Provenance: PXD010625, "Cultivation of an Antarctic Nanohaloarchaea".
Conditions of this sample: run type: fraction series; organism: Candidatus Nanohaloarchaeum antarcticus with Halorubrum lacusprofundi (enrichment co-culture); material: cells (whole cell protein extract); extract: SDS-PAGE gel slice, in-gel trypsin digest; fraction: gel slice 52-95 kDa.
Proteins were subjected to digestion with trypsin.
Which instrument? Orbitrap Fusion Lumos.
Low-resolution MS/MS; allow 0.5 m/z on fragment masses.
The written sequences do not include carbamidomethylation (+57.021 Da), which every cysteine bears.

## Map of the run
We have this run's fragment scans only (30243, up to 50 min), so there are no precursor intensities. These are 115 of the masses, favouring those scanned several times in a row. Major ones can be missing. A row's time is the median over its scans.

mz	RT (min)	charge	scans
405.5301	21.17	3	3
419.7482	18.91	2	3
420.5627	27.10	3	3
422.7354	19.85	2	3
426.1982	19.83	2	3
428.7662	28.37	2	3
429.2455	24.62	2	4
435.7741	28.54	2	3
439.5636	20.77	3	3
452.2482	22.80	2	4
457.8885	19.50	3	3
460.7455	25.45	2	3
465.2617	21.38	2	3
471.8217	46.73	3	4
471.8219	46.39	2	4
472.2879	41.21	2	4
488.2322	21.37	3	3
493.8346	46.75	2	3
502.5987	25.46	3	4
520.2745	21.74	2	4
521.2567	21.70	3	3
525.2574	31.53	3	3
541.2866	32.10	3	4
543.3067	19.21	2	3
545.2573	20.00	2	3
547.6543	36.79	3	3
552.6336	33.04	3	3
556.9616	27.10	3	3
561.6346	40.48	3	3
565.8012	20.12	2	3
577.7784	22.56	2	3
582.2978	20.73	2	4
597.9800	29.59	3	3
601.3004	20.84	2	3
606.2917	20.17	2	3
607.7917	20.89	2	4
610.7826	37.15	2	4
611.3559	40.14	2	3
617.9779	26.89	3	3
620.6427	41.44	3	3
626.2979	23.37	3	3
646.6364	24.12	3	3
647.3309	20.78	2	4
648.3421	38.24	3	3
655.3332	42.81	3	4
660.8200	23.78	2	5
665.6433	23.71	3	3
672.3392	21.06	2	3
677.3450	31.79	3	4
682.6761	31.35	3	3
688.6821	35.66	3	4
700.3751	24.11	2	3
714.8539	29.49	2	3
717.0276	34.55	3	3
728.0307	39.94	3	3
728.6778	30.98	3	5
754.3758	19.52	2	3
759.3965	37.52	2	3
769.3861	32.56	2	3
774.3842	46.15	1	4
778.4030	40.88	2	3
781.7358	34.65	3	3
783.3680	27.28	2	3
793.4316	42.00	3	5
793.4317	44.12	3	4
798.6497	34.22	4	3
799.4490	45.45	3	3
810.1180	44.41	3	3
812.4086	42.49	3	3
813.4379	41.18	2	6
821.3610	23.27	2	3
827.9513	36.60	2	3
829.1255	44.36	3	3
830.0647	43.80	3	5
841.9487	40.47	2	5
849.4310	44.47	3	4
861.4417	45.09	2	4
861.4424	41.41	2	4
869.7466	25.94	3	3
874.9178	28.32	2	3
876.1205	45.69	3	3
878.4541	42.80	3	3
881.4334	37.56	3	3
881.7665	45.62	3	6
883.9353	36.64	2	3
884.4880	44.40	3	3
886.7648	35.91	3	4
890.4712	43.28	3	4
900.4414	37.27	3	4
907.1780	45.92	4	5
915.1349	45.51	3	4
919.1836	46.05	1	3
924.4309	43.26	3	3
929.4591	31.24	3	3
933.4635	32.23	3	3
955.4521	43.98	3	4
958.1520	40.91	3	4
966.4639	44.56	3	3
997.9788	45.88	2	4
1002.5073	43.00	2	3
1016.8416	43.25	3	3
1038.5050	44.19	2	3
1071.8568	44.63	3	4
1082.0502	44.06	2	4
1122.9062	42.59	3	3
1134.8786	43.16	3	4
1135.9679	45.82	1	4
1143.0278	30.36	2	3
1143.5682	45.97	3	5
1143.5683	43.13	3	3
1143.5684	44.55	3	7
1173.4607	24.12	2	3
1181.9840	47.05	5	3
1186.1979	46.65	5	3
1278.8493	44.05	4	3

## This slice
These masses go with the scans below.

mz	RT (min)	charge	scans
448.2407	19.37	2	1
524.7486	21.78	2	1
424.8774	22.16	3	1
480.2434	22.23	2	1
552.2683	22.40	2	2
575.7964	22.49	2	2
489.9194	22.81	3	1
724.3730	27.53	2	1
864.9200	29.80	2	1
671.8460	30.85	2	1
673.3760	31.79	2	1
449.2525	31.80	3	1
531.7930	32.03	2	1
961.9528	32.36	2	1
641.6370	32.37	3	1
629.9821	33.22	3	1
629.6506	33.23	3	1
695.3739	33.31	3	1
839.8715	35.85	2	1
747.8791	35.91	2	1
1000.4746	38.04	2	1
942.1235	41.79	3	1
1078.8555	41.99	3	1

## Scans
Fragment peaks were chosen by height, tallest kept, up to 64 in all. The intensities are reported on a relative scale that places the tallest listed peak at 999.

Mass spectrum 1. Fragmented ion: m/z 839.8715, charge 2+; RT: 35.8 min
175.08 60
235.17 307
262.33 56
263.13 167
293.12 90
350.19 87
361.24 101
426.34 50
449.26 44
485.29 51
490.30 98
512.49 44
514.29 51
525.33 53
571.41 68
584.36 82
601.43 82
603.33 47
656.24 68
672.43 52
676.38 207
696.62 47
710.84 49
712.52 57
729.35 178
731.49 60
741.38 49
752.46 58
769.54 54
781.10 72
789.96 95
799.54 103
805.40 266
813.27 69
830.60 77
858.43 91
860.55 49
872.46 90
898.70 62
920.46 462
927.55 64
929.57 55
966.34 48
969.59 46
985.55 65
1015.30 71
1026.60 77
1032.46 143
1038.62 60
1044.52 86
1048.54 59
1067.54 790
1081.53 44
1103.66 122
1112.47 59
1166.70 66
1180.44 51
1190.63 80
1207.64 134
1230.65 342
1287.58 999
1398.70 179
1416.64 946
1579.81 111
Possible sequences:
1. VYEGYFDEWESVR - firm, 99%
Peak annotations:
175.08 60 y1
235.17 307 a2
262.33 56 ?
263.13 167 b2
293.12 90 ?
350.19 87 ?
361.24 101 y3
426.34 50 ?
449.26 44 b4
485.29 51 ?
490.30 98 y4
512.49 44 ?
514.29 51 ?
525.33 53 y8-18(2+)
571.41 68 ?
584.36 82 a5
601.43 82 ?
603.33 47 ?
656.24 68 ?
672.43 52 ?
676.38 207 y5
696.62 47 ?
710.84 49 ?
712.52 57 ?
729.35 178 ?
731.49 60 ?
741.38 49 b6-18
752.46 58 ?
769.54 54 ?
781.10 72 ?
789.96 95 ?
799.54 103 ?
805.40 266 y6
813.27 69 ?
830.60 77 ?
858.43 91 ?
860.55 49 ?
872.46 90 ?
898.70 62 ?
920.46 462 y7
927.55 64 ?
929.57 55 ?
966.34 48 ?
969.59 46 ?
985.55 65 b8-18
1015.30 71 ?
1026.60 77 ?
1032.46 143 ?
1038.62 60 ?
1044.52 86 ?
1048.54 59 ?
1067.54 790 y8
1081.53 44 ?
1103.66 122 ?
1112.47 59 ?
1166.70 66 ?
1180.44 51 ?
1190.63 80 ?
1207.64 134 ?
1230.65 342 y9
1287.58 999 y10
1398.70 179 y11-18
1416.64 946 y11
1579.81 111 y12

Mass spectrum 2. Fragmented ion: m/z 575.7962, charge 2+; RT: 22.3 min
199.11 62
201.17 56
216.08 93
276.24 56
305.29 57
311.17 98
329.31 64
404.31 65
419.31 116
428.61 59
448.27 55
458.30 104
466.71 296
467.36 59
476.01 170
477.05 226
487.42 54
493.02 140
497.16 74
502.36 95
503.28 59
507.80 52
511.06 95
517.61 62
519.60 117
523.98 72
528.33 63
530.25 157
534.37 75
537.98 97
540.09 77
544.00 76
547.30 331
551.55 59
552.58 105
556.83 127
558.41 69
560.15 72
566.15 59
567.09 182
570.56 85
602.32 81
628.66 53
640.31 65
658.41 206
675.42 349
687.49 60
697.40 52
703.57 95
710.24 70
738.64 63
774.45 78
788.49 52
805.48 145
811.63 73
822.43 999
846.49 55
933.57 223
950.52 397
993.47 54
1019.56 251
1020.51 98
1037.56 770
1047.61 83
Possible sequences:
1. ISQFQQNTGK - firm, 99%
Peak annotations:
199.11 62 ?
201.17 56 b2
216.08 93 ?
276.24 56 ?
305.29 57 y3
311.17 98 b3-18
329.31 64 b3
404.31 65 ?
419.31 116 y4
428.61 59 ?
448.27 55 a4
458.30 104 b4-18
466.71 296 ?
467.36 59 ?
476.01 170 y8(2+)
477.05 226 ?
487.42 54 ?
493.02 140 ?
497.16 74 ?
502.36 95 ?
503.28 59 ?
507.80 52 ?
511.06 95 ?
517.61 62 ?
519.60 117 y9(2+)
523.98 72 ?
528.33 63 ?
530.25 157 y5-17
534.37 75 ?
537.98 97 ?
540.09 77 ?
544.00 76 ?
547.30 331 y5
551.55 59 ?
552.58 105 ?
556.83 127 ?
558.41 69 ?
560.15 72 ?
566.15 59 ?
567.09 182 precursor-18(2+)
570.56 85 ?
602.32 81 ?
628.66 53 ?
640.31 65 ?
658.41 206 y6-17
675.42 349 y6
687.49 60 ?
697.40 52 ?
703.57 95 ?
710.24 70 ?
738.64 63 ?
774.45 78 ?
788.49 52 ?
805.48 145 y7-17
811.63 73 ?
822.43 999 y7
846.49 55 b7
933.57 223 y8-17
950.52 397 y8
993.47 54 ?
1019.56 251 y9-18
1020.51 98 ?
1037.56 770 y9
1047.61 83 ?

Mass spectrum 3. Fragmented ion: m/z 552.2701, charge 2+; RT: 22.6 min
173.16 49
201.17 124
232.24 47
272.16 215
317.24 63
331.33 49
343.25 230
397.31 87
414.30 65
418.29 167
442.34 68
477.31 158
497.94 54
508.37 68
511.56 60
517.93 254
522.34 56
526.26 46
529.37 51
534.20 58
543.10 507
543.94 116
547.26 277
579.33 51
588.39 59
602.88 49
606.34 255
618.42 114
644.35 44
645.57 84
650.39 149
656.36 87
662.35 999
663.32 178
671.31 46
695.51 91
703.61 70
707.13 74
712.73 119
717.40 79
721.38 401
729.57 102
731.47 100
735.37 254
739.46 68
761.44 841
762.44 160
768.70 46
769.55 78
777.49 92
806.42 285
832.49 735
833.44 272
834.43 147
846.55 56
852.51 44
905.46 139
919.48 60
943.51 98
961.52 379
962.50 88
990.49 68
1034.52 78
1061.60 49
Possible sequences:
1. AAEAVDESVGR - firm, 99%
Peak annotations:
173.16 49 ?
201.17 124 ?
232.24 47 y2
272.16 215 b3
317.24 63 ?
331.33 49 y3
343.25 230 b4
397.31 87 ?
414.30 65 a5
418.29 167 y4
442.34 68 b5
477.31 158 ?
497.94 54 ?
508.37 68 ?
511.56 60 ?
517.93 254 ?
522.34 56 ?
526.26 46 ?
529.37 51 ?
534.20 58 ?
543.10 507 precursor-18(2+)
543.94 116 ?
547.26 277 y5
579.33 51 ?
588.39 59 ?
602.88 49 ?
606.34 255 ?
618.42 114 ?
644.35 44 y6-18
645.57 84 ?
650.39 149 ?
656.36 87 ?
662.35 999 y6
663.32 178 y6 iso1
671.31 46 ?
695.51 91 ?
703.61 70 ?
707.13 74 ?
712.73 119 ?
717.40 79 ?
721.38 401 ?
729.57 102 ?
731.47 100 ?
735.37 254 ?
739.46 68 ?
761.44 841 y7
762.44 160 y7 iso1
768.70 46 ?
769.55 78 ?
777.49 92 ?
806.42 285 ?
832.49 735 y8
833.44 272 y8 iso1
834.43 147 ?
846.55 56 ?
852.51 44 ?
905.46 139 ?
919.48 60 ?
943.51 98 y9-18
961.52 379 y9
962.50 88 y9 iso1
990.49 68 ?
1034.52 78 ?
1061.60 49 ?

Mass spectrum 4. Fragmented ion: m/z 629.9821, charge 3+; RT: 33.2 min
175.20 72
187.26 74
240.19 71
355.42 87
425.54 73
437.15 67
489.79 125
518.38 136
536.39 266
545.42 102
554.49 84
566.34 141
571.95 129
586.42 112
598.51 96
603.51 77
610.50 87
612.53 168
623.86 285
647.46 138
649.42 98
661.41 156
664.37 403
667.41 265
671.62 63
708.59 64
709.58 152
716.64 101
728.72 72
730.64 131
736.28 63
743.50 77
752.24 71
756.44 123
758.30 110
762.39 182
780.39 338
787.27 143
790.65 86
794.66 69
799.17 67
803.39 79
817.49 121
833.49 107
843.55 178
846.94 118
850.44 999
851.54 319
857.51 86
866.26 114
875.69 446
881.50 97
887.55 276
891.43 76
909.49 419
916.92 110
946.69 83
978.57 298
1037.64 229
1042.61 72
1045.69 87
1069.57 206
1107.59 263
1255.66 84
Possible sequences:
1. HGLEETIEKWQFVDR isolated at M+1 - good, 90%
Peak annotations:
175.20 72 y1
187.26 74 ?
240.19 71 ?
355.42 87 ?
425.54 73 ?
437.15 67 b4
489.79 125 y7(2+)
518.38 136 y4-18
536.39 266 y4
545.42 102 y8-18(2+)
554.49 84 y8(2+)
566.34 141 b5
571.95 129 b14(3+)
586.42 112 ?
598.51 96 ?
603.51 77 b10-18(2+)
610.50 87 ?
612.53 168 b10(2+)
623.86 285 precursor-18(3+)
647.46 138 y5-17
649.42 98 b6-18
661.41 156 y10(2+)
664.37 403 y5
667.41 265 b6 or b11-18(2+)
671.62 63 ?
708.59 64 ?
709.58 152 ?
716.64 101 ?
728.72 72 ?
730.64 131 ?
736.28 63 ?
743.50 77 ?
752.24 71 ?
756.44 123 ?
758.30 110 ?
762.39 182 b7-18
780.39 338 b7
787.27 143 ?
790.65 86 y12(2+) or b13-18(2+)
794.66 69 ?
799.17 67 ?
803.39 79 ?
817.49 121 ?
833.49 107 y6-17
843.55 178 ?
846.94 118 y13(2+)
850.44 999 y6
851.54 319 y6 iso1
857.51 86 ?
866.26 114 ?
875.69 446 y14(2+)
881.50 97 ?
887.55 276 ?
891.43 76 b8-18
909.49 419 b8
916.92 110 ?
946.69 83 ?
978.57 298 y7
1037.64 229 b9
1042.61 72 ?
1045.69 87 ?
1069.57 206 ?
1107.59 263 y8
1255.66 84 ?

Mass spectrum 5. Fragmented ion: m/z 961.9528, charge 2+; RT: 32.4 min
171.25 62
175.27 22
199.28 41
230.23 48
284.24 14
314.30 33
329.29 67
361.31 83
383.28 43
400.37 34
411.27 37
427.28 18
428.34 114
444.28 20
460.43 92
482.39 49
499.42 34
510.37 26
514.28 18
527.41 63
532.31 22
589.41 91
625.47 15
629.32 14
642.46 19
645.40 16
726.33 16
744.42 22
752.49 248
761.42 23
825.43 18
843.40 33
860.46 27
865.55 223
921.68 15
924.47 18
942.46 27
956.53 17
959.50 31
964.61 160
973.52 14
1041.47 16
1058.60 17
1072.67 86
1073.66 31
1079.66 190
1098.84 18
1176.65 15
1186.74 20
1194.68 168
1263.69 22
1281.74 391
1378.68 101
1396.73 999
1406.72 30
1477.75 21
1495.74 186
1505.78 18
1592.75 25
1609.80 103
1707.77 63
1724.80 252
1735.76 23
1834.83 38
Possible sequences:
1. VVDNVDSDDVIYEVGER - firm, 99%
Peak annotations:
171.25 62 a2
175.27 22 y1
199.28 41 b2
230.23 48 ?
284.24 14 ?
314.30 33 b3
329.29 67 ?
361.31 83 y3
383.28 43 ?
400.37 34 a4
411.27 37 b4-17
427.28 18 ?
428.34 114 b4
444.28 20 ?
460.43 92 y4
482.39 49 ?
499.42 34 a5
510.37 26 b5-17
514.28 18 ?
527.41 63 b5
532.31 22 ?
589.41 91 y5
625.47 15 b6-17
629.32 14 ?
642.46 19 b6
645.40 16 ?
726.33 16 ?
744.42 22 ?
752.49 248 y6
761.42 23 ?
825.43 18 ?
843.40 33 ?
860.46 27 ?
865.55 223 y7
921.68 15 ?
924.47 18 ?
942.46 27 b9-17
956.53 17 ?
959.50 31 b9
964.61 160 y8
973.52 14 ?
1041.47 16 ?
1058.60 17 b10
1072.67 86 ?
1073.66 31 ?
1079.66 190 y9
1098.84 18 ?
1176.65 15 y10-18
1186.74 20 ?
1194.68 168 y10
1263.69 22 y11-18
1281.74 391 y11
1378.68 101 y12-18
1396.73 999 y12
1406.72 30 ?
1477.75 21 y13-18
1495.74 186 y13
1505.78 18 ?
1592.75 25 y14-17
1609.80 103 y14
1707.77 63 y15-17
1724.80 252 y15
1735.76 23 ?
1834.83 38 ?

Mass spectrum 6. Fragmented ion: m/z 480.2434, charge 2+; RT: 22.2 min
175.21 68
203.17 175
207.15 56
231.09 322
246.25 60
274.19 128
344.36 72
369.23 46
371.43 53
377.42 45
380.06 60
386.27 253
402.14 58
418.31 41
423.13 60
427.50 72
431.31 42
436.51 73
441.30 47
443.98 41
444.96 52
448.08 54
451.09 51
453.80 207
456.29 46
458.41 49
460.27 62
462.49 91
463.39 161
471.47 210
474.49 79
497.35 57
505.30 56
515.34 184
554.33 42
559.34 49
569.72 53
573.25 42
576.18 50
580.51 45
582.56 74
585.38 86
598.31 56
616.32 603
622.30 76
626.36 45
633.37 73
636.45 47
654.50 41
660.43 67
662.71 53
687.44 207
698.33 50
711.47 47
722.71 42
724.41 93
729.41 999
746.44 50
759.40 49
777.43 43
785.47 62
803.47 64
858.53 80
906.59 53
Possible sequences:
1. TELTEPNR - good, 95%
Peak annotations:
175.21 68 y1
203.17 175 a2
207.15 56 ?
231.09 322 b2
246.25 60 ?
274.19 128 ?
344.36 72 b3
369.23 46 y3-17
371.43 53 ?
377.42 45 ?
380.06 60 ?
386.27 253 y3
402.14 58 ?
418.31 41 ?
423.13 60 ?
427.50 72 ?
431.31 42 ?
436.51 73 ?
441.30 47 ?
443.98 41 ?
444.96 52 ?
448.08 54 ?
451.09 51 ?
453.80 207 ?
456.29 46 ?
458.41 49 ?
460.27 62 ?
462.49 91 ?
463.39 161 ?
471.47 210 precursor-18(2+)
474.49 79 ?
497.35 57 y4-18
505.30 56 ?
515.34 184 y4
554.33 42 ?
559.34 49 ?
569.72 53 ?
573.25 42 ?
576.18 50 ?
580.51 45 ?
582.56 74 ?
585.38 86 ?
598.31 56 y5-18
616.32 603 y5
622.30 76 ?
626.36 45 ?
633.37 73 ?
636.45 47 ?
654.50 41 ?
660.43 67 ?
662.71 53 ?
687.44 207 ?
698.33 50 ?
711.47 47 y6-18
722.71 42 ?
724.41 93 ?
729.41 999 y6
746.44 50 ?
759.40 49 ?
777.43 43 ?
785.47 62 b7
803.47 64 ?
858.53 80 y7
906.59 53 ?

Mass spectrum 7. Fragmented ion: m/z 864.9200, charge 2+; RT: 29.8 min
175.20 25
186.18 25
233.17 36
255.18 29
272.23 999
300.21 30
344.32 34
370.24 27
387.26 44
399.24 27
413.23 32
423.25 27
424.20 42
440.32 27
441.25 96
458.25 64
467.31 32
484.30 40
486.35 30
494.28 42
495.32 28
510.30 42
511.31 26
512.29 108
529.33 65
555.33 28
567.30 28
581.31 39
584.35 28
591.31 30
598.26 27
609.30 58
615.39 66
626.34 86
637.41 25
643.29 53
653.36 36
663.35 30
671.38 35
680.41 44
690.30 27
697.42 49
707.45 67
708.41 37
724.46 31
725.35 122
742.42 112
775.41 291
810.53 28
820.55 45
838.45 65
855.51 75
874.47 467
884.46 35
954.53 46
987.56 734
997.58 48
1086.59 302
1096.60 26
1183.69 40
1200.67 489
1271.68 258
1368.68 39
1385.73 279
Possible sequences:
1. ASGQNANVIVCEVDPR - firm, 99%
Peak annotations:
175.20 25 y1
186.18 25 ?
233.17 36 ?
255.18 29 y2-17
272.23 999 y2
300.21 30 ?
344.32 34 b4
370.24 27 y3-17
387.26 44 y3
399.24 27 ?
413.23 32 ?
423.25 27 ?
424.20 42 ?
440.32 27 b5-18
441.25 96 b5-17
458.25 64 b5
467.31 32 ?
484.30 40 ?
486.35 30 y4
494.28 42 y8(2+)
495.32 28 ?
510.30 42 ?
511.31 26 ?
512.29 108 b6-17
529.33 65 b6
555.33 28 ?
567.30 28 ?
581.31 39 ?
584.35 28 ?
591.31 30 ?
598.26 27 y5-17
609.30 58 ?
615.39 66 ?
626.34 86 b7-17
637.41 25 ?
643.29 53 b7
653.36 36 ?
663.35 30 ?
671.38 35 ?
680.41 44 ?
690.30 27 ?
697.42 49 ?
707.45 67 ?
708.41 37 ?
724.46 31 b8-18
725.35 122 b8-17
742.42 112 b8
775.41 291 y6
810.53 28 ?
820.55 45 ?
838.45 65 b9-17
855.51 75 b9
874.47 467 y7
884.46 35 ?
954.53 46 b10
987.56 734 y8
997.58 48 ?
1086.59 302 y9
1096.60 26 b11-18
1183.69 40 y10-17
1200.67 489 y10
1271.68 258 y11
1368.68 39 y12-17
1385.73 279 y12

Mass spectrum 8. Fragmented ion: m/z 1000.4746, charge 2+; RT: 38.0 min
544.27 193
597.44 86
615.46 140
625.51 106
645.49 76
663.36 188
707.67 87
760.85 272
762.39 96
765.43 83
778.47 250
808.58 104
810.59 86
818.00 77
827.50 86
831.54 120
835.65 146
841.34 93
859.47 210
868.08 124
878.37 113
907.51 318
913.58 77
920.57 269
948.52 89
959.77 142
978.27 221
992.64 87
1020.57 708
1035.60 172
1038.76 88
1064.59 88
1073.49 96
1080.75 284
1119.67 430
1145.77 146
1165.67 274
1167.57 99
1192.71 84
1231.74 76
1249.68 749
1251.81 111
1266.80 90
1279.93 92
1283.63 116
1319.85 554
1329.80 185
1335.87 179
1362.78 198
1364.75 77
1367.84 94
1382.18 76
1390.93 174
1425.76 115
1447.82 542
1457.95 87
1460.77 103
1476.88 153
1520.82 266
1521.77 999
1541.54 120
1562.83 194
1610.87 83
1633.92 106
Possible sequences:
1. GYSEDGAAEVLEYAGAAVAR isolated at M+1 - firm, 99%
Peak annotations:
544.27 193 y6
597.44 86 y7-18
615.46 140 y7
625.51 106 ?
645.49 76 ?
663.36 188 ?
707.67 87 ?
760.85 272 ?
762.39 96 ?
765.43 83 ?
778.47 250 y8
808.58 104 ?
810.59 86 ?
818.00 77 ?
827.50 86 ?
831.54 120 ?
835.65 146 ?
841.34 93 ?
859.47 210 ?
868.08 124 ?
878.37 113 ?
907.51 318 y9
913.58 77 ?
920.57 269 ?
948.52 89 ?
959.77 142 ?
978.27 221 ?
992.64 87 ?
1020.57 708 y10
1035.60 172 ?
1038.76 88 ?
1064.59 88 ?
1073.49 96 ?
1080.75 284 ?
1119.67 430 y11
1145.77 146 ?
1165.67 274 ?
1167.57 99 ?
1192.71 84 ?
1231.74 76 y12-17
1249.68 749 ?
1251.81 111 ?
1266.80 90 ?
1279.93 92 ?
1283.63 116 ?
1319.85 554 y13
1329.80 185 ?
1335.87 179 ?
1362.78 198 ?
1364.75 77 ?
1367.84 94 ?
1382.18 76 ?
1390.93 174 ?
1425.76 115 ?
1447.82 542 y15
1457.95 87 ?
1460.77 103 ?
1476.88 153 ?
1520.82 266 ?
1521.77 999 ?
1541.54 120 ?
1562.83 194 y16
1610.87 83 ?
1633.92 106 ?

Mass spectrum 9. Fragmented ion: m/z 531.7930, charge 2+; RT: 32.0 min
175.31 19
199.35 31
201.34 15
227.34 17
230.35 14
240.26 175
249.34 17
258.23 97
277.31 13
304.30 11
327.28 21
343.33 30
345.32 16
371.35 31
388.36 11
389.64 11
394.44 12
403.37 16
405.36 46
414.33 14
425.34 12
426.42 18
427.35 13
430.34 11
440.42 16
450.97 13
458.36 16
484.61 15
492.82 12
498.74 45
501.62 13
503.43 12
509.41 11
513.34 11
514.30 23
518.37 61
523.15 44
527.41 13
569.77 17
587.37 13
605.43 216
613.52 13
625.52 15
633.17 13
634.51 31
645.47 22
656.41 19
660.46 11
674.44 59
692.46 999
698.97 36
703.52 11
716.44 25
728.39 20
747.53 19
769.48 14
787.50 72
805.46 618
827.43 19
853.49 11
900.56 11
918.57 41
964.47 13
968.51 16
Possible sequences:
1. GSIISSLTER - firm, 99%
Peak annotations:
175.31 19 ?
199.35 31 ?
201.34 15 ?
227.34 17 ?
230.35 14 ?
240.26 175 b3-18
249.34 17 ?
258.23 97 b3
277.31 13 ?
304.30 11 ?
327.28 21 ?
343.33 30 a4
345.32 16 ?
371.35 31 b4
388.36 11 ?
389.64 11 ?
394.44 12 ?
403.37 16 ?
405.36 46 y3
414.33 14 ?
425.34 12 ?
426.42 18 ?
427.35 13 ?
430.34 11 ?
440.42 16 ?
450.97 13 ?
458.36 16 ?
484.61 15 ?
492.82 12 ?
498.74 45 ?
501.62 13 ?
503.43 12 ?
509.41 11 ?
513.34 11 ?
514.30 23 ?
518.37 61 y4
523.15 44 ?
527.41 13 ?
569.77 17 ?
587.37 13 ?
605.43 216 y5
613.52 13 ?
625.52 15 ?
633.17 13 ?
634.51 31 ?
645.47 22 ?
656.41 19 ?
660.46 11 ?
674.44 59 y6-18
692.46 999 y6
698.97 36 ?
703.52 11 ?
716.44 25 ?
728.39 20 ?
747.53 19 ?
769.48 14 ?
787.50 72 y7-18
805.46 618 y7
827.43 19 ?
853.49 11 ?
900.56 11 ?
918.57 41 y8
964.47 13 ?
968.51 16 ?

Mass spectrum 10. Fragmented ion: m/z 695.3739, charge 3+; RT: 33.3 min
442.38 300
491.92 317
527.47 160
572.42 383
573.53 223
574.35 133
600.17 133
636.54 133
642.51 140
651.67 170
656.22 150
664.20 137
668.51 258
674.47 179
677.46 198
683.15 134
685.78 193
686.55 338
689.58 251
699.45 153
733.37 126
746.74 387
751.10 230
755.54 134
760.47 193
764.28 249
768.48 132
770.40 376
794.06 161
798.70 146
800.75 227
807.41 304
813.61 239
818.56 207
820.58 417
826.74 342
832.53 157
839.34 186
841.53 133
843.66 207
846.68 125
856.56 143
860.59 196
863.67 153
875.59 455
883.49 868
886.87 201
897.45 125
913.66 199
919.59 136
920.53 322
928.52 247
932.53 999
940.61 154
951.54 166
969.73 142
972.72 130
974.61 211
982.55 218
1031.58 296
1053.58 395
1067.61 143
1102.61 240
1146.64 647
Possible sequences:
1. RAEVGADALVAVGGGSSLDIAR - firm, 99%
Peak annotations:
442.38 300 b9(2+)
491.92 317 b10(2+)
527.47 160 b11(2+)
572.42 383 ?
573.53 223 ?
574.35 133 ?
600.17 133 ?
636.54 133 ?
642.51 140 ?
651.67 170 ?
656.22 150 ?
664.20 137 ?
668.51 258 ?
674.47 179 y6
677.46 198 ?
683.15 134 ?
685.78 193 ?
686.55 338 ?
689.58 251 precursor-18(3+)
699.45 153 b7
733.37 126 ?
746.74 387 ?
751.10 230 y16(2+)
755.54 134 ?
760.47 193 ?
764.28 249 ?
768.48 132 ?
770.40 376 b8
794.06 161 ?
798.70 146 ?
800.75 227 ?
807.41 304 ?
813.61 239 ?
818.56 207 y8
820.58 417 ?
826.74 342 ?
832.53 157 ?
839.34 186 ?
841.53 133 ?
843.66 207 ?
846.68 125 ?
856.56 143 ?
860.59 196 ?
863.67 153 b19(2+)
875.59 455 y9
883.49 868 b9
886.87 201 ?
897.45 125 ?
913.66 199 ?
919.59 136 ?
920.53 322 ?
928.52 247 ?
932.53 999 y10
940.61 154 ?
951.54 166 ?
969.73 142 ?
972.72 130 ?
974.61 211 ?
982.55 218 b10
1031.58 296 y11
1053.58 395 b11
1067.61 143 ?
1102.61 240 y12
1146.64 647 ?

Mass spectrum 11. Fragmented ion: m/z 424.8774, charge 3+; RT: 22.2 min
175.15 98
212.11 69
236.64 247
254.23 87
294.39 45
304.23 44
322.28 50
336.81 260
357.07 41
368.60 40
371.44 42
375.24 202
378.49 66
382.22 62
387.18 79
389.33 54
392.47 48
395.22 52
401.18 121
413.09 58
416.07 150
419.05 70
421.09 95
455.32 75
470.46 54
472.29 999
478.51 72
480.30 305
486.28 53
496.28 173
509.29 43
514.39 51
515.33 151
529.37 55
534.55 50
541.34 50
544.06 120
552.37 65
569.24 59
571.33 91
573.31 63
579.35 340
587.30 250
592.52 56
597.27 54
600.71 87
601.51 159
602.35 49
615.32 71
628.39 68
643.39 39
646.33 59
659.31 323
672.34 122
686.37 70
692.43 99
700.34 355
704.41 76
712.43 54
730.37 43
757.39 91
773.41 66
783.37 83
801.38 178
Possible sequences:
1. ADERDLTPAER - firm, 99%
Peak annotations:
175.15 98 y1
212.11 69 ?
236.64 247 b4(2+) or y4(2+)
254.23 87 ?
294.39 45 ?
304.23 44 y2
322.28 50 ?
336.81 260 ?
357.07 41 ?
368.60 40 ?
371.44 42 ?
375.24 202 y3
378.49 66 ?
382.22 62 ?
387.18 79 ?
389.33 54 ?
392.47 48 ?
395.22 52 ?
401.18 121 b7(2+) or y7(2+)
413.09 58 ?
416.07 150 ?
419.05 70 ?
421.09 95 ?
455.32 75 ?
470.46 54 ?
472.29 999 y4 or b4
478.51 72 ?
480.30 305 ?
486.28 53 ?
496.28 173 ?
509.29 43 ?
514.39 51 ?
515.33 151 ?
529.37 55 ?
534.55 50 ?
541.34 50 ?
544.06 120 y9(2+)
552.37 65 ?
569.24 59 b5-18
571.33 91 ?
573.31 63 y5
579.35 340 ?
587.30 250 b5
592.52 56 ?
597.27 54 ?
600.71 87 ?
601.51 159 y10(2+)
602.35 49 ?
615.32 71 ?
628.39 68 ?
643.39 39 ?
646.33 59 ?
659.31 323 ?
672.34 122 ?
686.37 70 y6
692.43 99 ?
700.34 355 b6
704.41 76 ?
712.43 54 ?
730.37 43 ?
757.39 91 ?
773.41 66 ?
783.37 83 ?
801.38 178 b7 or y7

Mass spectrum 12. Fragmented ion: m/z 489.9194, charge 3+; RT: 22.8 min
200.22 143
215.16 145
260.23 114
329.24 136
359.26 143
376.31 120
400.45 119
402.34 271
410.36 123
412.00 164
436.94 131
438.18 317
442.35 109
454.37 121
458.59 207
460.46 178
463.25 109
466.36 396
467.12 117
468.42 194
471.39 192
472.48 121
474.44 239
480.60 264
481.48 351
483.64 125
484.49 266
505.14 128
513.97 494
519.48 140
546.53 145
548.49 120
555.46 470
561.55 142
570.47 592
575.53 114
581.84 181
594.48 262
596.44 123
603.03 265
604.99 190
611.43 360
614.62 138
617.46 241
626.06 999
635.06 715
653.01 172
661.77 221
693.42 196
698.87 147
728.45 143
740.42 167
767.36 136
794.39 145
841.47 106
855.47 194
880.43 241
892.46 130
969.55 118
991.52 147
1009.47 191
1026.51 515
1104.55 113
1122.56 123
Possible sequences:
1. AKELGNDEHDVLK - firm, 99%
Peak annotations:
200.22 143 b2
215.16 145 ?
260.23 114 y2
329.24 136 b3
359.26 143 y3
376.31 120 ?
400.45 119 ?
402.34 271 ?
410.36 123 ?
412.00 164 ?
436.94 131 ?
438.18 317 ?
442.35 109 b4
454.37 121 ?
458.59 207 ?
460.46 178 ?
463.25 109 ?
466.36 396 y12(3+)
467.12 117 ?
468.42 194 ?
471.39 192 ?
472.48 121 ?
474.44 239 y4
480.60 264 ?
481.48 351 ?
483.64 125 ?
484.49 266 ?
505.14 128 ?
513.97 494 y9(2+)
519.48 140 ?
546.53 145 ?
548.49 120 ?
555.46 470 b10(2+)
561.55 142 ?
570.47 592 y10(2+)
575.53 114 ?
581.84 181 ?
594.48 262 ?
596.44 123 ?
603.03 265 ?
604.99 190 b11(2+)
611.43 360 y5
614.62 138 ?
617.46 241 ?
626.06 999 y11-18(2+)
635.06 715 y11(2+)
653.01 172 ?
661.77 221 b12(2+)
693.42 196 ?
698.87 147 y12(2+)
728.45 143 b7
740.42 167 y6
767.36 136 ?
794.39 145 ?
841.47 106 ?
855.47 194 y7
880.43 241 ?
892.46 130 ?
969.55 118 y8
991.52 147 ?
1009.47 191 ?
1026.51 515 y9
1104.55 113 ?
1122.56 123 ?

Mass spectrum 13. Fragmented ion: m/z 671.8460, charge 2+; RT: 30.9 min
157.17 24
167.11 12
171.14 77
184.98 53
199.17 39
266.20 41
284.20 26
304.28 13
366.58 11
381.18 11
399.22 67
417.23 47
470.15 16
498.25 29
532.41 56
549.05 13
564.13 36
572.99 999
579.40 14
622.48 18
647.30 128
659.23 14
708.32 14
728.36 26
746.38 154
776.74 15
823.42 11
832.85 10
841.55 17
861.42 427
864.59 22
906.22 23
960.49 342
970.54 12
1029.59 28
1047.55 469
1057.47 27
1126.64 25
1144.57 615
Possible sequences:
1. VVPSVDVDDIER - firm, 99%
Peak annotations:
157.17 24 y1-18
167.11 12 ?
171.14 77 a2
184.98 53 ?
199.17 39 b2
266.20 41 ?
284.20 26 ?
304.28 13 y2
366.58 11 ?
381.18 11 ?
399.22 67 y3-18
417.23 47 y3
470.15 16 ?
498.25 29 ?
532.41 56 y4
549.05 13 ?
564.13 36 ?
572.99 999 y10(2+)
579.40 14 ?
622.48 18 ?
647.30 128 y5
659.23 14 ?
708.32 14 ?
728.36 26 y6-18
746.38 154 y6
776.74 15 ?
823.42 11 ?
832.85 10 ?
841.55 17 ?
861.42 427 y7
864.59 22 ?
906.22 23 ?
960.49 342 y8
970.54 12 ?
1029.59 28 y9-18
1047.55 469 y9
1057.47 27 ?
1126.64 25 y10-18
1144.57 615 y10

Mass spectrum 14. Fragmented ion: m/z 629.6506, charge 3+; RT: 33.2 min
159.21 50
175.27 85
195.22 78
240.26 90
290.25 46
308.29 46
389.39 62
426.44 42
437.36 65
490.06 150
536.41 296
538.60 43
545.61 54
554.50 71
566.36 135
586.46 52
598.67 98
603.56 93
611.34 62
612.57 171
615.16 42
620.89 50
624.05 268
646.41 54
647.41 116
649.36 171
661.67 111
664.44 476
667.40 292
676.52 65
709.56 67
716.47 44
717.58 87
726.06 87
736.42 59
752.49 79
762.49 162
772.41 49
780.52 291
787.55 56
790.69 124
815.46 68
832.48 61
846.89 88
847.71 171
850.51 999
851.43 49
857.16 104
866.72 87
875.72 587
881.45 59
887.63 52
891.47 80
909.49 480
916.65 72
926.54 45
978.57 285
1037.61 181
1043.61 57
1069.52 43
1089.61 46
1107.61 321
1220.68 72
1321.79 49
Possible sequences:
1. HGLEETIEKWQFVDR - firm, 99%
Peak annotations:
159.21 50 immonium W
175.27 85 y1
195.22 78 b2
240.26 90 ?
290.25 46 ?
308.29 46 b3
389.39 62 y3
426.44 42 ?
437.36 65 b4
490.06 150 y7(2+)
536.41 296 y4
538.60 43 ?
545.61 54 ?
554.50 71 y8(2+)
566.36 135 b5
586.46 52 ?
598.67 98 ?
603.56 93 b10-18(2+)
611.34 62 ?
612.57 171 b10(2+)
615.16 42 ?
620.89 50 ?
624.05 268 precursor-18(3+)
646.41 54 y5-18
647.41 116 y5-17
649.36 171 b6-18
661.67 111 y10(2+)
664.44 476 y5
667.40 292 b6
676.52 65 b11(2+)
709.56 67 ?
716.47 44 ?
717.58 87 ?
726.06 87 y11(2+)
736.42 59 ?
752.49 79 ?
762.49 162 b7-18
772.41 49 ?
780.52 291 b7
787.55 56 ?
790.69 124 y12(2+) or b13-18(2+)
815.46 68 ?
832.48 61 y6-18
846.89 88 y13(2+)
847.71 171 ?
850.51 999 y6
851.43 49 y6 iso1
857.16 104 b14(2+)
866.72 87 y14-18(2+)
875.72 587 y14(2+)
881.45 59 ?
887.63 52 ?
891.47 80 b8-18
909.49 480 b8
916.65 72 ?
926.54 45 ?
978.57 285 y7
1037.61 181 b9
1043.61 57 ?
1069.52 43 ?
1089.61 46 y8-18
1107.61 321 y8
1220.68 72 y9
1321.79 49 y10

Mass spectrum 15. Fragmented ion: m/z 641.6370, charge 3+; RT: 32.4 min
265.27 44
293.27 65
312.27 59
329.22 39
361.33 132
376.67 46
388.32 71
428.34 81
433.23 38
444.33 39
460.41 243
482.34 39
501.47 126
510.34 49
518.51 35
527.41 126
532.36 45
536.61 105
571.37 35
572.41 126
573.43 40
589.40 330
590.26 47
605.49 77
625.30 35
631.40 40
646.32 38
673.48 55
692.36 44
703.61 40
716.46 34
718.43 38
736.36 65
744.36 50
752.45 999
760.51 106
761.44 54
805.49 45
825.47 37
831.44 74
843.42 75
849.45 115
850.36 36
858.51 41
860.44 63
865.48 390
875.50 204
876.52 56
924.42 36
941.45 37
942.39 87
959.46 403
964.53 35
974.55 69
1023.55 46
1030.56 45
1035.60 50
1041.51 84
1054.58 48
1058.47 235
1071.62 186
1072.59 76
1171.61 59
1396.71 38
Same neutral mass as scan 5, in a different charge state and at about the same time. Recurring here: scan 5's b10, y3, y4, y5, y6, y7, y8 and y12.
Possible sequences:
1. VVDNVDSDDVIYEVGER - firm, 99%
Peak annotations:
265.27 44 ?
293.27 65 ?
312.27 59 ?
329.22 39 ?
361.33 132 y3
376.67 46 ?
388.32 71 ?
428.34 81 b4
433.23 38 ?
444.33 39 ?
460.41 243 y4
482.34 39 ?
501.47 126 ?
510.34 49 b5-17
518.51 35 ?
527.41 126 b5
532.36 45 ?
536.61 105 ?
571.37 35 y5-18
572.41 126 y5-17
573.43 40 y5-17 iso1
589.40 330 y5
590.26 47 y5 iso1
605.49 77 ?
625.30 35 ?
631.40 40 ?
646.32 38 ?
673.48 55 ?
692.36 44 ?
703.61 40 ?
716.46 34 ?
718.43 38 ?
736.36 65 ?
744.36 50 ?
752.45 999 y6
760.51 106 ?
761.44 54 ?
805.49 45 y14(2+)
825.47 37 ?
831.44 74 ?
843.42 75 ?
849.45 115 ?
850.36 36 ?
858.51 41 ?
860.44 63 ?
865.48 390 y7
875.50 204 ?
876.52 56 ?
924.42 36 ?
941.45 37 b9-18
942.39 87 ?
959.46 403 b9
964.53 35 y8
974.55 69 ?
1023.55 46 ?
1030.56 45 ?
1035.60 50 ?
1041.51 84 b10-17
1054.58 48 ?
1058.47 235 b10
1071.62 186 ?
1072.59 76 ?
1171.61 59 b11
1396.71 38 y12

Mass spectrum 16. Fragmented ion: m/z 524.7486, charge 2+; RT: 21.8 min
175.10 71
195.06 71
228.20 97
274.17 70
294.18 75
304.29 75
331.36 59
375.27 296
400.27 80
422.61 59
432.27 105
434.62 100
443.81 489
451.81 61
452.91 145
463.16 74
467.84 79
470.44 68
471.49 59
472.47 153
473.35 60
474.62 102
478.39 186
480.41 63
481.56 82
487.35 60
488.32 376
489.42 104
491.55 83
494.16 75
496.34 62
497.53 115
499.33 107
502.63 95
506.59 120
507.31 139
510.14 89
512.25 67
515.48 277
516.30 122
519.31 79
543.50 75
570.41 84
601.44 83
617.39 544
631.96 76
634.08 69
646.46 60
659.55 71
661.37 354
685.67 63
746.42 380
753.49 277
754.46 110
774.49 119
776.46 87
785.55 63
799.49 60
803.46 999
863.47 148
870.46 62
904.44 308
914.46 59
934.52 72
Possible sequences:
1. GSTGEEIAER - firm, 99%
Peak annotations:
175.10 71 y1
195.06 71 ?
228.20 97 b3-18
274.17 70 ?
294.18 75 ?
304.29 75 y2
331.36 59 ?
375.27 296 y3
400.27 80 ?
422.61 59 ?
432.27 105 b5
434.62 100 ?
443.81 489 y8-18(2+)
451.81 61 ?
452.91 145 y8(2+)
463.16 74 ?
467.84 79 ?
470.44 68 ?
471.49 59 ?
472.47 153 ?
473.35 60 ?
474.62 102 ?
478.39 186 ?
480.41 63 ?
481.56 82 ?
487.35 60 ?
488.32 376 y4
489.42 104 y4 iso1
491.55 83 ?
494.16 75 ?
496.34 62 y9(2+)
497.53 115 ?
499.33 107 ?
502.63 95 ?
506.59 120 ?
507.31 139 ?
510.14 89 ?
512.25 67 ?
515.48 277 ?
516.30 122 ?
519.31 79 ?
543.50 75 ?
570.41 84 ?
601.44 83 ?
617.39 544 y5
631.96 76 ?
634.08 69 ?
646.46 60 ?
659.55 71 ?
661.37 354 ?
685.67 63 ?
746.42 380 y6
753.49 277 ?
754.46 110 ?
774.49 119 ?
776.46 87 ?
785.55 63 ?
799.49 60 ?
803.46 999 y7
863.47 148 ?
870.46 62 ?
904.44 308 y8
914.46 59 ?
934.52 72 ?

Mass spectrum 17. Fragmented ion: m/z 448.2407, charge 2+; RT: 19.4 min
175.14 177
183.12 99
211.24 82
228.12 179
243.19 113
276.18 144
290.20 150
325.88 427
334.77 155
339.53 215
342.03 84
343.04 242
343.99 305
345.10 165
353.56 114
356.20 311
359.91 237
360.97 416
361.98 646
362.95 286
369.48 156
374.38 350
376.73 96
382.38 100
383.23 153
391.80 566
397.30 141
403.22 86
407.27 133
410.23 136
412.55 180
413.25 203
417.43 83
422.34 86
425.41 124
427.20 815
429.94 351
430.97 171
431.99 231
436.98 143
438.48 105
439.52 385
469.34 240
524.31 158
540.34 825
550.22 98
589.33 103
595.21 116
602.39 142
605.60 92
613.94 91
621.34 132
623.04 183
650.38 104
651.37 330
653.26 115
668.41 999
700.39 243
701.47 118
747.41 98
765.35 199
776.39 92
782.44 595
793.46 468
Possible sequences:
1. LNQIHDR - firm, 99%
Peak annotations:
175.14 177 y1
183.12 99 ?
211.24 82 b2-17
228.12 179 b2
243.19 113 ?
276.18 144 ?
290.20 150 y2
325.88 427 ?
334.77 155 y5(2+)
339.53 215 ?
342.03 84 ?
343.04 242 ?
343.99 305 ?
345.10 165 ?
353.56 114 ?
356.20 311 b3
359.91 237 ?
360.97 416 ?
361.98 646 ?
362.95 286 ?
369.48 156 ?
374.38 350 ?
376.73 96 ?
382.38 100 ?
383.23 153 ?
391.80 566 y6(2+)
397.30 141 ?
403.22 86 ?
407.27 133 ?
410.23 136 y3-17
412.55 180 ?
413.25 203 ?
417.43 83 ?
422.34 86 ?
425.41 124 ?
427.20 815 y3
429.94 351 ?
430.97 171 ?
431.99 231 ?
436.98 143 ?
438.48 105 ?
439.52 385 precursor-18(2+)
469.34 240 b4
524.31 158 ?
540.34 825 y4
550.22 98 ?
589.33 103 b5-17
595.21 116 ?
602.39 142 ?
605.60 92 ?
613.94 91 ?
621.34 132 ?
623.04 183 ?
650.38 104 y5-18
651.37 330 ?
653.26 115 ?
668.41 999 y5
700.39 243 ?
701.47 118 ?
747.41 98 ?
765.35 199 ?
776.39 92 ?
782.44 595 y6
793.46 468 ?

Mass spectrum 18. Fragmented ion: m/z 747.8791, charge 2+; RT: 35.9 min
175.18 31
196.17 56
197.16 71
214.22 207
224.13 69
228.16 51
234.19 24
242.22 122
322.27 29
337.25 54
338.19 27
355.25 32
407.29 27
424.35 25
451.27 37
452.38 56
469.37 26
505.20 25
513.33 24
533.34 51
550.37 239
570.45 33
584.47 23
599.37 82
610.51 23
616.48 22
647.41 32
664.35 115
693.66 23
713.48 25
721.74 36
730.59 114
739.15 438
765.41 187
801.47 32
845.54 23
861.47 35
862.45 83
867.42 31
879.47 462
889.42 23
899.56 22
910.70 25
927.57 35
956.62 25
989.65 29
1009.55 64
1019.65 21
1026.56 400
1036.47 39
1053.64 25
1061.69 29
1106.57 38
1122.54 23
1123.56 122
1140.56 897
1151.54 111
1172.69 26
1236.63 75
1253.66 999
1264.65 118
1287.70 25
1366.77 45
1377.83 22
Possible sequences: not identified

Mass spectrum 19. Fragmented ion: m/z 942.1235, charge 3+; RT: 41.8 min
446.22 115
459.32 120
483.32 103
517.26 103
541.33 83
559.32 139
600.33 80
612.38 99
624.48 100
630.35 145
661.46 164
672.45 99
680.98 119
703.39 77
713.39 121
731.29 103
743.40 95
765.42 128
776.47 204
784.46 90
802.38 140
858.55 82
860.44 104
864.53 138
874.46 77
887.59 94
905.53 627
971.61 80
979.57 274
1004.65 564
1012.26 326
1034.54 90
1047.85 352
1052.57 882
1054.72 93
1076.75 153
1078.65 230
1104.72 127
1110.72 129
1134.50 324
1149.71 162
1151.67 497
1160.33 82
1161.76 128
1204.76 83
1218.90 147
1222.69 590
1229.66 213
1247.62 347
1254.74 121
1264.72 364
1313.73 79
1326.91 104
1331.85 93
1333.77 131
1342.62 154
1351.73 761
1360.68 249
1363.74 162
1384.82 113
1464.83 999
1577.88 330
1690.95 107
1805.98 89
Possible sequences:
1. ATGSADDLAGCDLIIEAVFEDSDLKAK - firm, 99%
Peak annotations:
446.22 115 ?
459.32 120 y4
483.32 103 ?
517.26 103 ?
541.33 83 ?
559.32 139 ?
600.33 80 b7-18
612.38 99 ?
624.48 100 b13(2+)
630.35 145 ?
661.46 164 y6
672.45 99 ?
680.98 119 b14(2+)
703.39 77 a8
713.39 121 b8-18
731.29 103 b8
743.40 95 ?
765.42 128 ?
776.47 204 y7
784.46 90 b9-18
802.38 140 b9
858.55 82 ?
860.44 104 ?
864.53 138 ?
874.46 77 ?
887.59 94 ?
905.53 627 y8
971.61 80 ?
979.57 274 ?
1004.65 564 ?
1012.26 326 y18(2+)
1034.54 90 y9-18
1047.85 352 y19(2+)
1052.57 882 y9
1054.72 93 ?
1076.75 153 ?
1078.65 230 ?
1104.72 127 ?
1110.72 129 ?
1134.50 324 b12
1149.71 162 ?
1151.67 497 y10
1160.33 82 ?
1161.76 128 y21(2+)
1204.76 83 y11-18
1218.90 147 ?
1222.69 590 y11
1229.66 213 ?
1247.62 347 b13
1254.74 121 y23(2+)
1264.72 364 ?
1313.73 79 ?
1326.91 104 y25(2+)
1331.85 93 ?
1333.77 131 y12-18
1342.62 154 b14-18
1351.73 761 y12
1360.68 249 b14
1363.74 162 ?
1384.82 113 ?
1464.83 999 y13
1577.88 330 y14
1690.95 107 y15
1805.98 89 y16

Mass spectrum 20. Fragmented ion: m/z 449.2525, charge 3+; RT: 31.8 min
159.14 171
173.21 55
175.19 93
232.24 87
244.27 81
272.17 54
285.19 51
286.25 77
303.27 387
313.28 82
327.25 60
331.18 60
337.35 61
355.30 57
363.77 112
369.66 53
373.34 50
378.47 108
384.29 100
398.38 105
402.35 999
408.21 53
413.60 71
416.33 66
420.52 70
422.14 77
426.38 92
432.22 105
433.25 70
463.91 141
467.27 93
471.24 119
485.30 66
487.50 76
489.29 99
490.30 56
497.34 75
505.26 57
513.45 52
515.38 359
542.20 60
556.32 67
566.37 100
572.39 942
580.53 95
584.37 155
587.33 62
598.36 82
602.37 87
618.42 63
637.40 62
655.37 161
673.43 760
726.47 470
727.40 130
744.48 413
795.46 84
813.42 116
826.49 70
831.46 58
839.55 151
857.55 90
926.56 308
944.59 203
Possible sequences:
1. SASGVSLATGIVAGR - firm, 99%
Peak annotations:
159.14 171 b2
173.21 55 ?
175.19 93 y1
232.24 87 y2
244.27 81 ?
272.17 54 ?
285.19 51 ?
286.25 77 ?
303.27 387 y3
313.28 82 ?
327.25 60 ?
331.18 60 ?
337.35 61 ?
355.30 57 ?
363.77 112 y8-18(2+)
369.66 53 ?
373.34 50 ?
378.47 108 ?
384.29 100 b5-18 or y4-18
398.38 105 ?
402.35 999 y4
408.21 53 ?
413.60 71 ?
416.33 66 b10(2+)
420.52 70 ?
422.14 77 ?
426.38 92 ?
432.22 105 ?
433.25 70 ?
463.91 141 b11-18(2+) or y10-18(2+)
467.27 93 ?
471.24 119 b6-18
485.30 66 ?
487.50 76 ?
489.29 99 b6
490.30 56 ?
497.34 75 y5-18
505.26 57 ?
513.45 52 ?
515.38 359 y5
542.20 60 ?
556.32 67 ?
566.37 100 ?
572.39 942 y6
580.53 95 ?
584.37 155 b7-18
587.33 62 ?
598.36 82 ?
602.37 87 b7
618.42 63 ?
637.40 62 ?
655.37 161 ?
673.43 760 y7 or b8
726.47 470 ?
727.40 130 ?
744.48 413 y8
795.46 84 ?
813.42 116 b10-18
826.49 70 ?
831.46 58 b10
839.55 151 y9-18
857.55 90 y9
926.56 308 b11-18 or y10-18
944.59 203 y10 or b11

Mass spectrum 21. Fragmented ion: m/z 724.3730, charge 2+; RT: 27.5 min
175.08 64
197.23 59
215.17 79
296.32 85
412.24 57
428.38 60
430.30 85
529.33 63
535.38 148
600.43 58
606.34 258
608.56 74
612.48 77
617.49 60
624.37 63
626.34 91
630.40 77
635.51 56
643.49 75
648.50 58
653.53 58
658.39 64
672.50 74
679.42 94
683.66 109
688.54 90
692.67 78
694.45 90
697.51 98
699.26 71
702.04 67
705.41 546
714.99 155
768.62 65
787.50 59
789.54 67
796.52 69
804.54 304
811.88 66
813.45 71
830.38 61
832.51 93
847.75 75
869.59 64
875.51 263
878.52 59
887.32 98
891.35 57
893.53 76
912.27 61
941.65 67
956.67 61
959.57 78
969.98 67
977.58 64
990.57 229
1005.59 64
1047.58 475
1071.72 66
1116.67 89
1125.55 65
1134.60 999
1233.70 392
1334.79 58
Possible sequences:
1. LTVSGDAVVASEGSR - firm, 99%
Peak annotations:
175.08 64 y1
197.23 59 b2-18
215.17 79 b2
296.32 85 b3-18
412.24 57 ?
428.38 60 ?
430.30 85 a5 or y4-18
529.33 63 ?
535.38 148 y5
600.43 58 ?
606.34 258 y6
608.56 74 ?
612.48 77 ?
617.49 60 y13(2+)
624.37 63 ?
626.34 91 b7-18
630.40 77 ?
635.51 56 ?
643.49 75 ?
648.50 58 ?
653.53 58 ?
658.39 64 ?
672.50 74 ?
679.42 94 ?
683.66 109 ?
688.54 90 ?
692.67 78 ?
694.45 90 ?
697.51 98 ?
699.26 71 ?
702.04 67 ?
705.41 546 y7
714.99 155 ?
768.62 65 ?
787.50 59 y8-17
789.54 67 ?
796.52 69 ?
804.54 304 y8
811.88 66 ?
813.45 71 ?
830.38 61 ?
832.51 93 ?
847.75 75 ?
869.59 64 ?
875.51 263 y9
878.52 59 ?
887.32 98 ?
891.35 57 ?
893.53 76 ?
912.27 61 ?
941.65 67 ?
956.67 61 ?
959.57 78 ?
969.98 67 ?
977.58 64 ?
990.57 229 y10
1005.59 64 ?
1047.58 475 y11
1071.72 66 ?
1116.67 89 y12-18
1125.55 65 ?
1134.60 999 y12
1233.70 392 y13
1334.79 58 y14

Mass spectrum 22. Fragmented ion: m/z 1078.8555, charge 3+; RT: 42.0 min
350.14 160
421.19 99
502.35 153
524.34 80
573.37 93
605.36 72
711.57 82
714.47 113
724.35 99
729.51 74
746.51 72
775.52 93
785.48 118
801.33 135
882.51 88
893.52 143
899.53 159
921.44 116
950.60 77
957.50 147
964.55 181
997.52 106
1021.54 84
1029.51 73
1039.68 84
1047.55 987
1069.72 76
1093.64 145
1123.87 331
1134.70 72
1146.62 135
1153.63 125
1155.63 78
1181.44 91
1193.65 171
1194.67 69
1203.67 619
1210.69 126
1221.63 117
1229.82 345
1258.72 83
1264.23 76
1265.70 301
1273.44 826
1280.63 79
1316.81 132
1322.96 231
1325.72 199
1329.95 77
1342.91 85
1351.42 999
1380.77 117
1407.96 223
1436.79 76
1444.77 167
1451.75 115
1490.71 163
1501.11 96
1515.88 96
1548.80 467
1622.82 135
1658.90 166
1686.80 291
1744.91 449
Possible sequences:
1. SFDALGVSPDERTDPVPADATEAFEDLLTR - firm, 99%
Peak annotations:
350.14 160 b3
421.19 99 b4
502.35 153 y4
524.34 80 ?
573.37 93 b6-18
605.36 72 ?
711.57 82 ?
714.47 113 ?
724.35 99 ?
729.51 74 y6-17
746.51 72 y6
775.52 93 ?
785.48 118 b15-18(2+)
801.33 135 ?
882.51 88 y24(3+)
893.52 143 y7
899.53 159 ?
921.44 116 ?
950.60 77 ?
957.50 147 ?
964.55 181 y8
997.52 106 ?
1021.54 84 ?
1029.51 73 ?
1039.68 84 ?
1047.55 987 ?
1069.72 76 ?
1093.64 145 y9
1123.87 331 y20(2+)
1134.70 72 ?
1146.62 135 ?
1153.63 125 ?
1155.63 78 ?
1181.44 91 y21(2+)
1193.65 171 ?
1194.67 69 y10
1203.67 619 ?
1210.69 126 ?
1221.63 117 ?
1229.82 345 y22(2+)
1258.72 83 ?
1264.23 76 y23-18(2+)
1265.70 301 y11
1273.44 826 y23(2+)
1280.63 79 ?
1316.81 132 ?
1322.96 231 y24(2+)
1325.72 199 ?
1329.95 77 ?
1342.91 85 ?
1351.42 999 y25(2+)
1380.77 117 y12
1407.96 223 y26(2+)
1436.79 76 ?
1444.77 167 ?
1451.75 115 y13
1490.71 163 b14
1501.11 96 y28(2+)
1515.88 96 ?
1548.80 467 y14
1622.82 135 ?
1658.90 166 ?
1686.80 291 b16
1744.91 449 y16

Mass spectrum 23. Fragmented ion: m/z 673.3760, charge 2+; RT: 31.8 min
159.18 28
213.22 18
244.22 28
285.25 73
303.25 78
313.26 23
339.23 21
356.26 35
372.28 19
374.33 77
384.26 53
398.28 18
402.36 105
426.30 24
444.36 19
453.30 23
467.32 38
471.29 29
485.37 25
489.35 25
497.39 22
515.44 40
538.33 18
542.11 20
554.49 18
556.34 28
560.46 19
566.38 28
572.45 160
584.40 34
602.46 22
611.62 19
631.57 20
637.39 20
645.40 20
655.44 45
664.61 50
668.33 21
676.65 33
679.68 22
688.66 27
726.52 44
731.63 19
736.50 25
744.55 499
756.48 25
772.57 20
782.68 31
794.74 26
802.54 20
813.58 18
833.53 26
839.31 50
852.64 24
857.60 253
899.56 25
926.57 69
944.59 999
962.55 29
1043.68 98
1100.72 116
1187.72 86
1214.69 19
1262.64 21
Same neutral mass as scan 20, in a different charge state and at about the same time. The peaks in common include that scan's b2, b6, b7, y5, y6, y8 and y9.
Possible sequences:
1. SASGVSLATGIVAGR - firm, 99%
Peak annotations:
159.18 28 b2
213.22 18 ?
244.22 28 ?
285.25 73 ?
303.25 78 ?
313.26 23 ?
339.23 21 ?
356.26 35 ?
372.28 19 ?
374.33 77 a5
384.26 53 ?
398.28 18 ?
402.36 105 y4 or b5
426.30 24 ?
444.36 19 ?
453.30 23 ?
467.32 38 ?
471.29 29 b6-18
485.37 25 ?
489.35 25 b6
497.39 22 y5-18
515.44 40 y5
538.33 18 ?
542.11 20 ?
554.49 18 ?
556.34 28 ?
560.46 19 ?
566.38 28 ?
572.45 160 y6
584.40 34 b7-18
602.46 22 b7
611.62 19 ?
631.57 20 ?
637.39 20 ?
645.40 20 ?
655.44 45 ?
664.61 50 precursor-18(2+)
668.33 21 ?
676.65 33 ?
679.68 22 ?
688.66 27 ?
726.52 44 y8-18
731.63 19 ?
736.50 25 ?
744.55 499 y8
756.48 25 b9-18
772.57 20 ?
782.68 31 ?
794.74 26 ?
802.54 20 ?
813.58 18 ?
833.53 26 ?
839.31 50 ?
852.64 24 ?
857.60 253 y9
899.56 25 ?
926.57 69 ?
944.59 999 y10
962.55 29 ?
1043.68 98 y11 or b12
1100.72 116 y12
1187.72 86 y13
1214.69 19 ?
1262.64 21 ?

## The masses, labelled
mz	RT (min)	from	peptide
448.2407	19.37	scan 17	LNQIHDR
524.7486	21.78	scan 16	GSTGEEIAER
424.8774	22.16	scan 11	ADERDLTPAER
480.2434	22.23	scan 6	TELTEPNR
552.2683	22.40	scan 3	AAEAVDESVGR
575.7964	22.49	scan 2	ISQFQQNTGK
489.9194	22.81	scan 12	AKELGNDEHDVLK
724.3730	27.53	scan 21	LTVSGDAVVASEGSR
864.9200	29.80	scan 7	ASGQNANVIVCEVDPR
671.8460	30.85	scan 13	VVPSVDVDDIER
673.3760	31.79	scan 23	SASGVSLATGIVAGR
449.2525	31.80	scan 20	SASGVSLATGIVAGR
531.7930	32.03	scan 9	GSIISSLTER
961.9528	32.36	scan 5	VVDNVDSDDVIYEVGER
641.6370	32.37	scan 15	VVDNVDSDDVIYEVGER
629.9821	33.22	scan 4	HGLEETIEKWQFVDR isolated at M+1
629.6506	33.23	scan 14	HGLEETIEKWQFVDR
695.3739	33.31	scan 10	RAEVGADALVAVGGGSSLDIAR
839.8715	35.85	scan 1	VYEGYFDEWESVR
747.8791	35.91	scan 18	unknown
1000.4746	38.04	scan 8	GYSEDGAAEVLEYAGAAVAR isolated at M+1
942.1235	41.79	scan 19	ATGSADDLAGCDLIIEAVFEDSDLKAK
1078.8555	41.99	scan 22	SFDALGVSPDERTDPVPADATEAFEDLLTR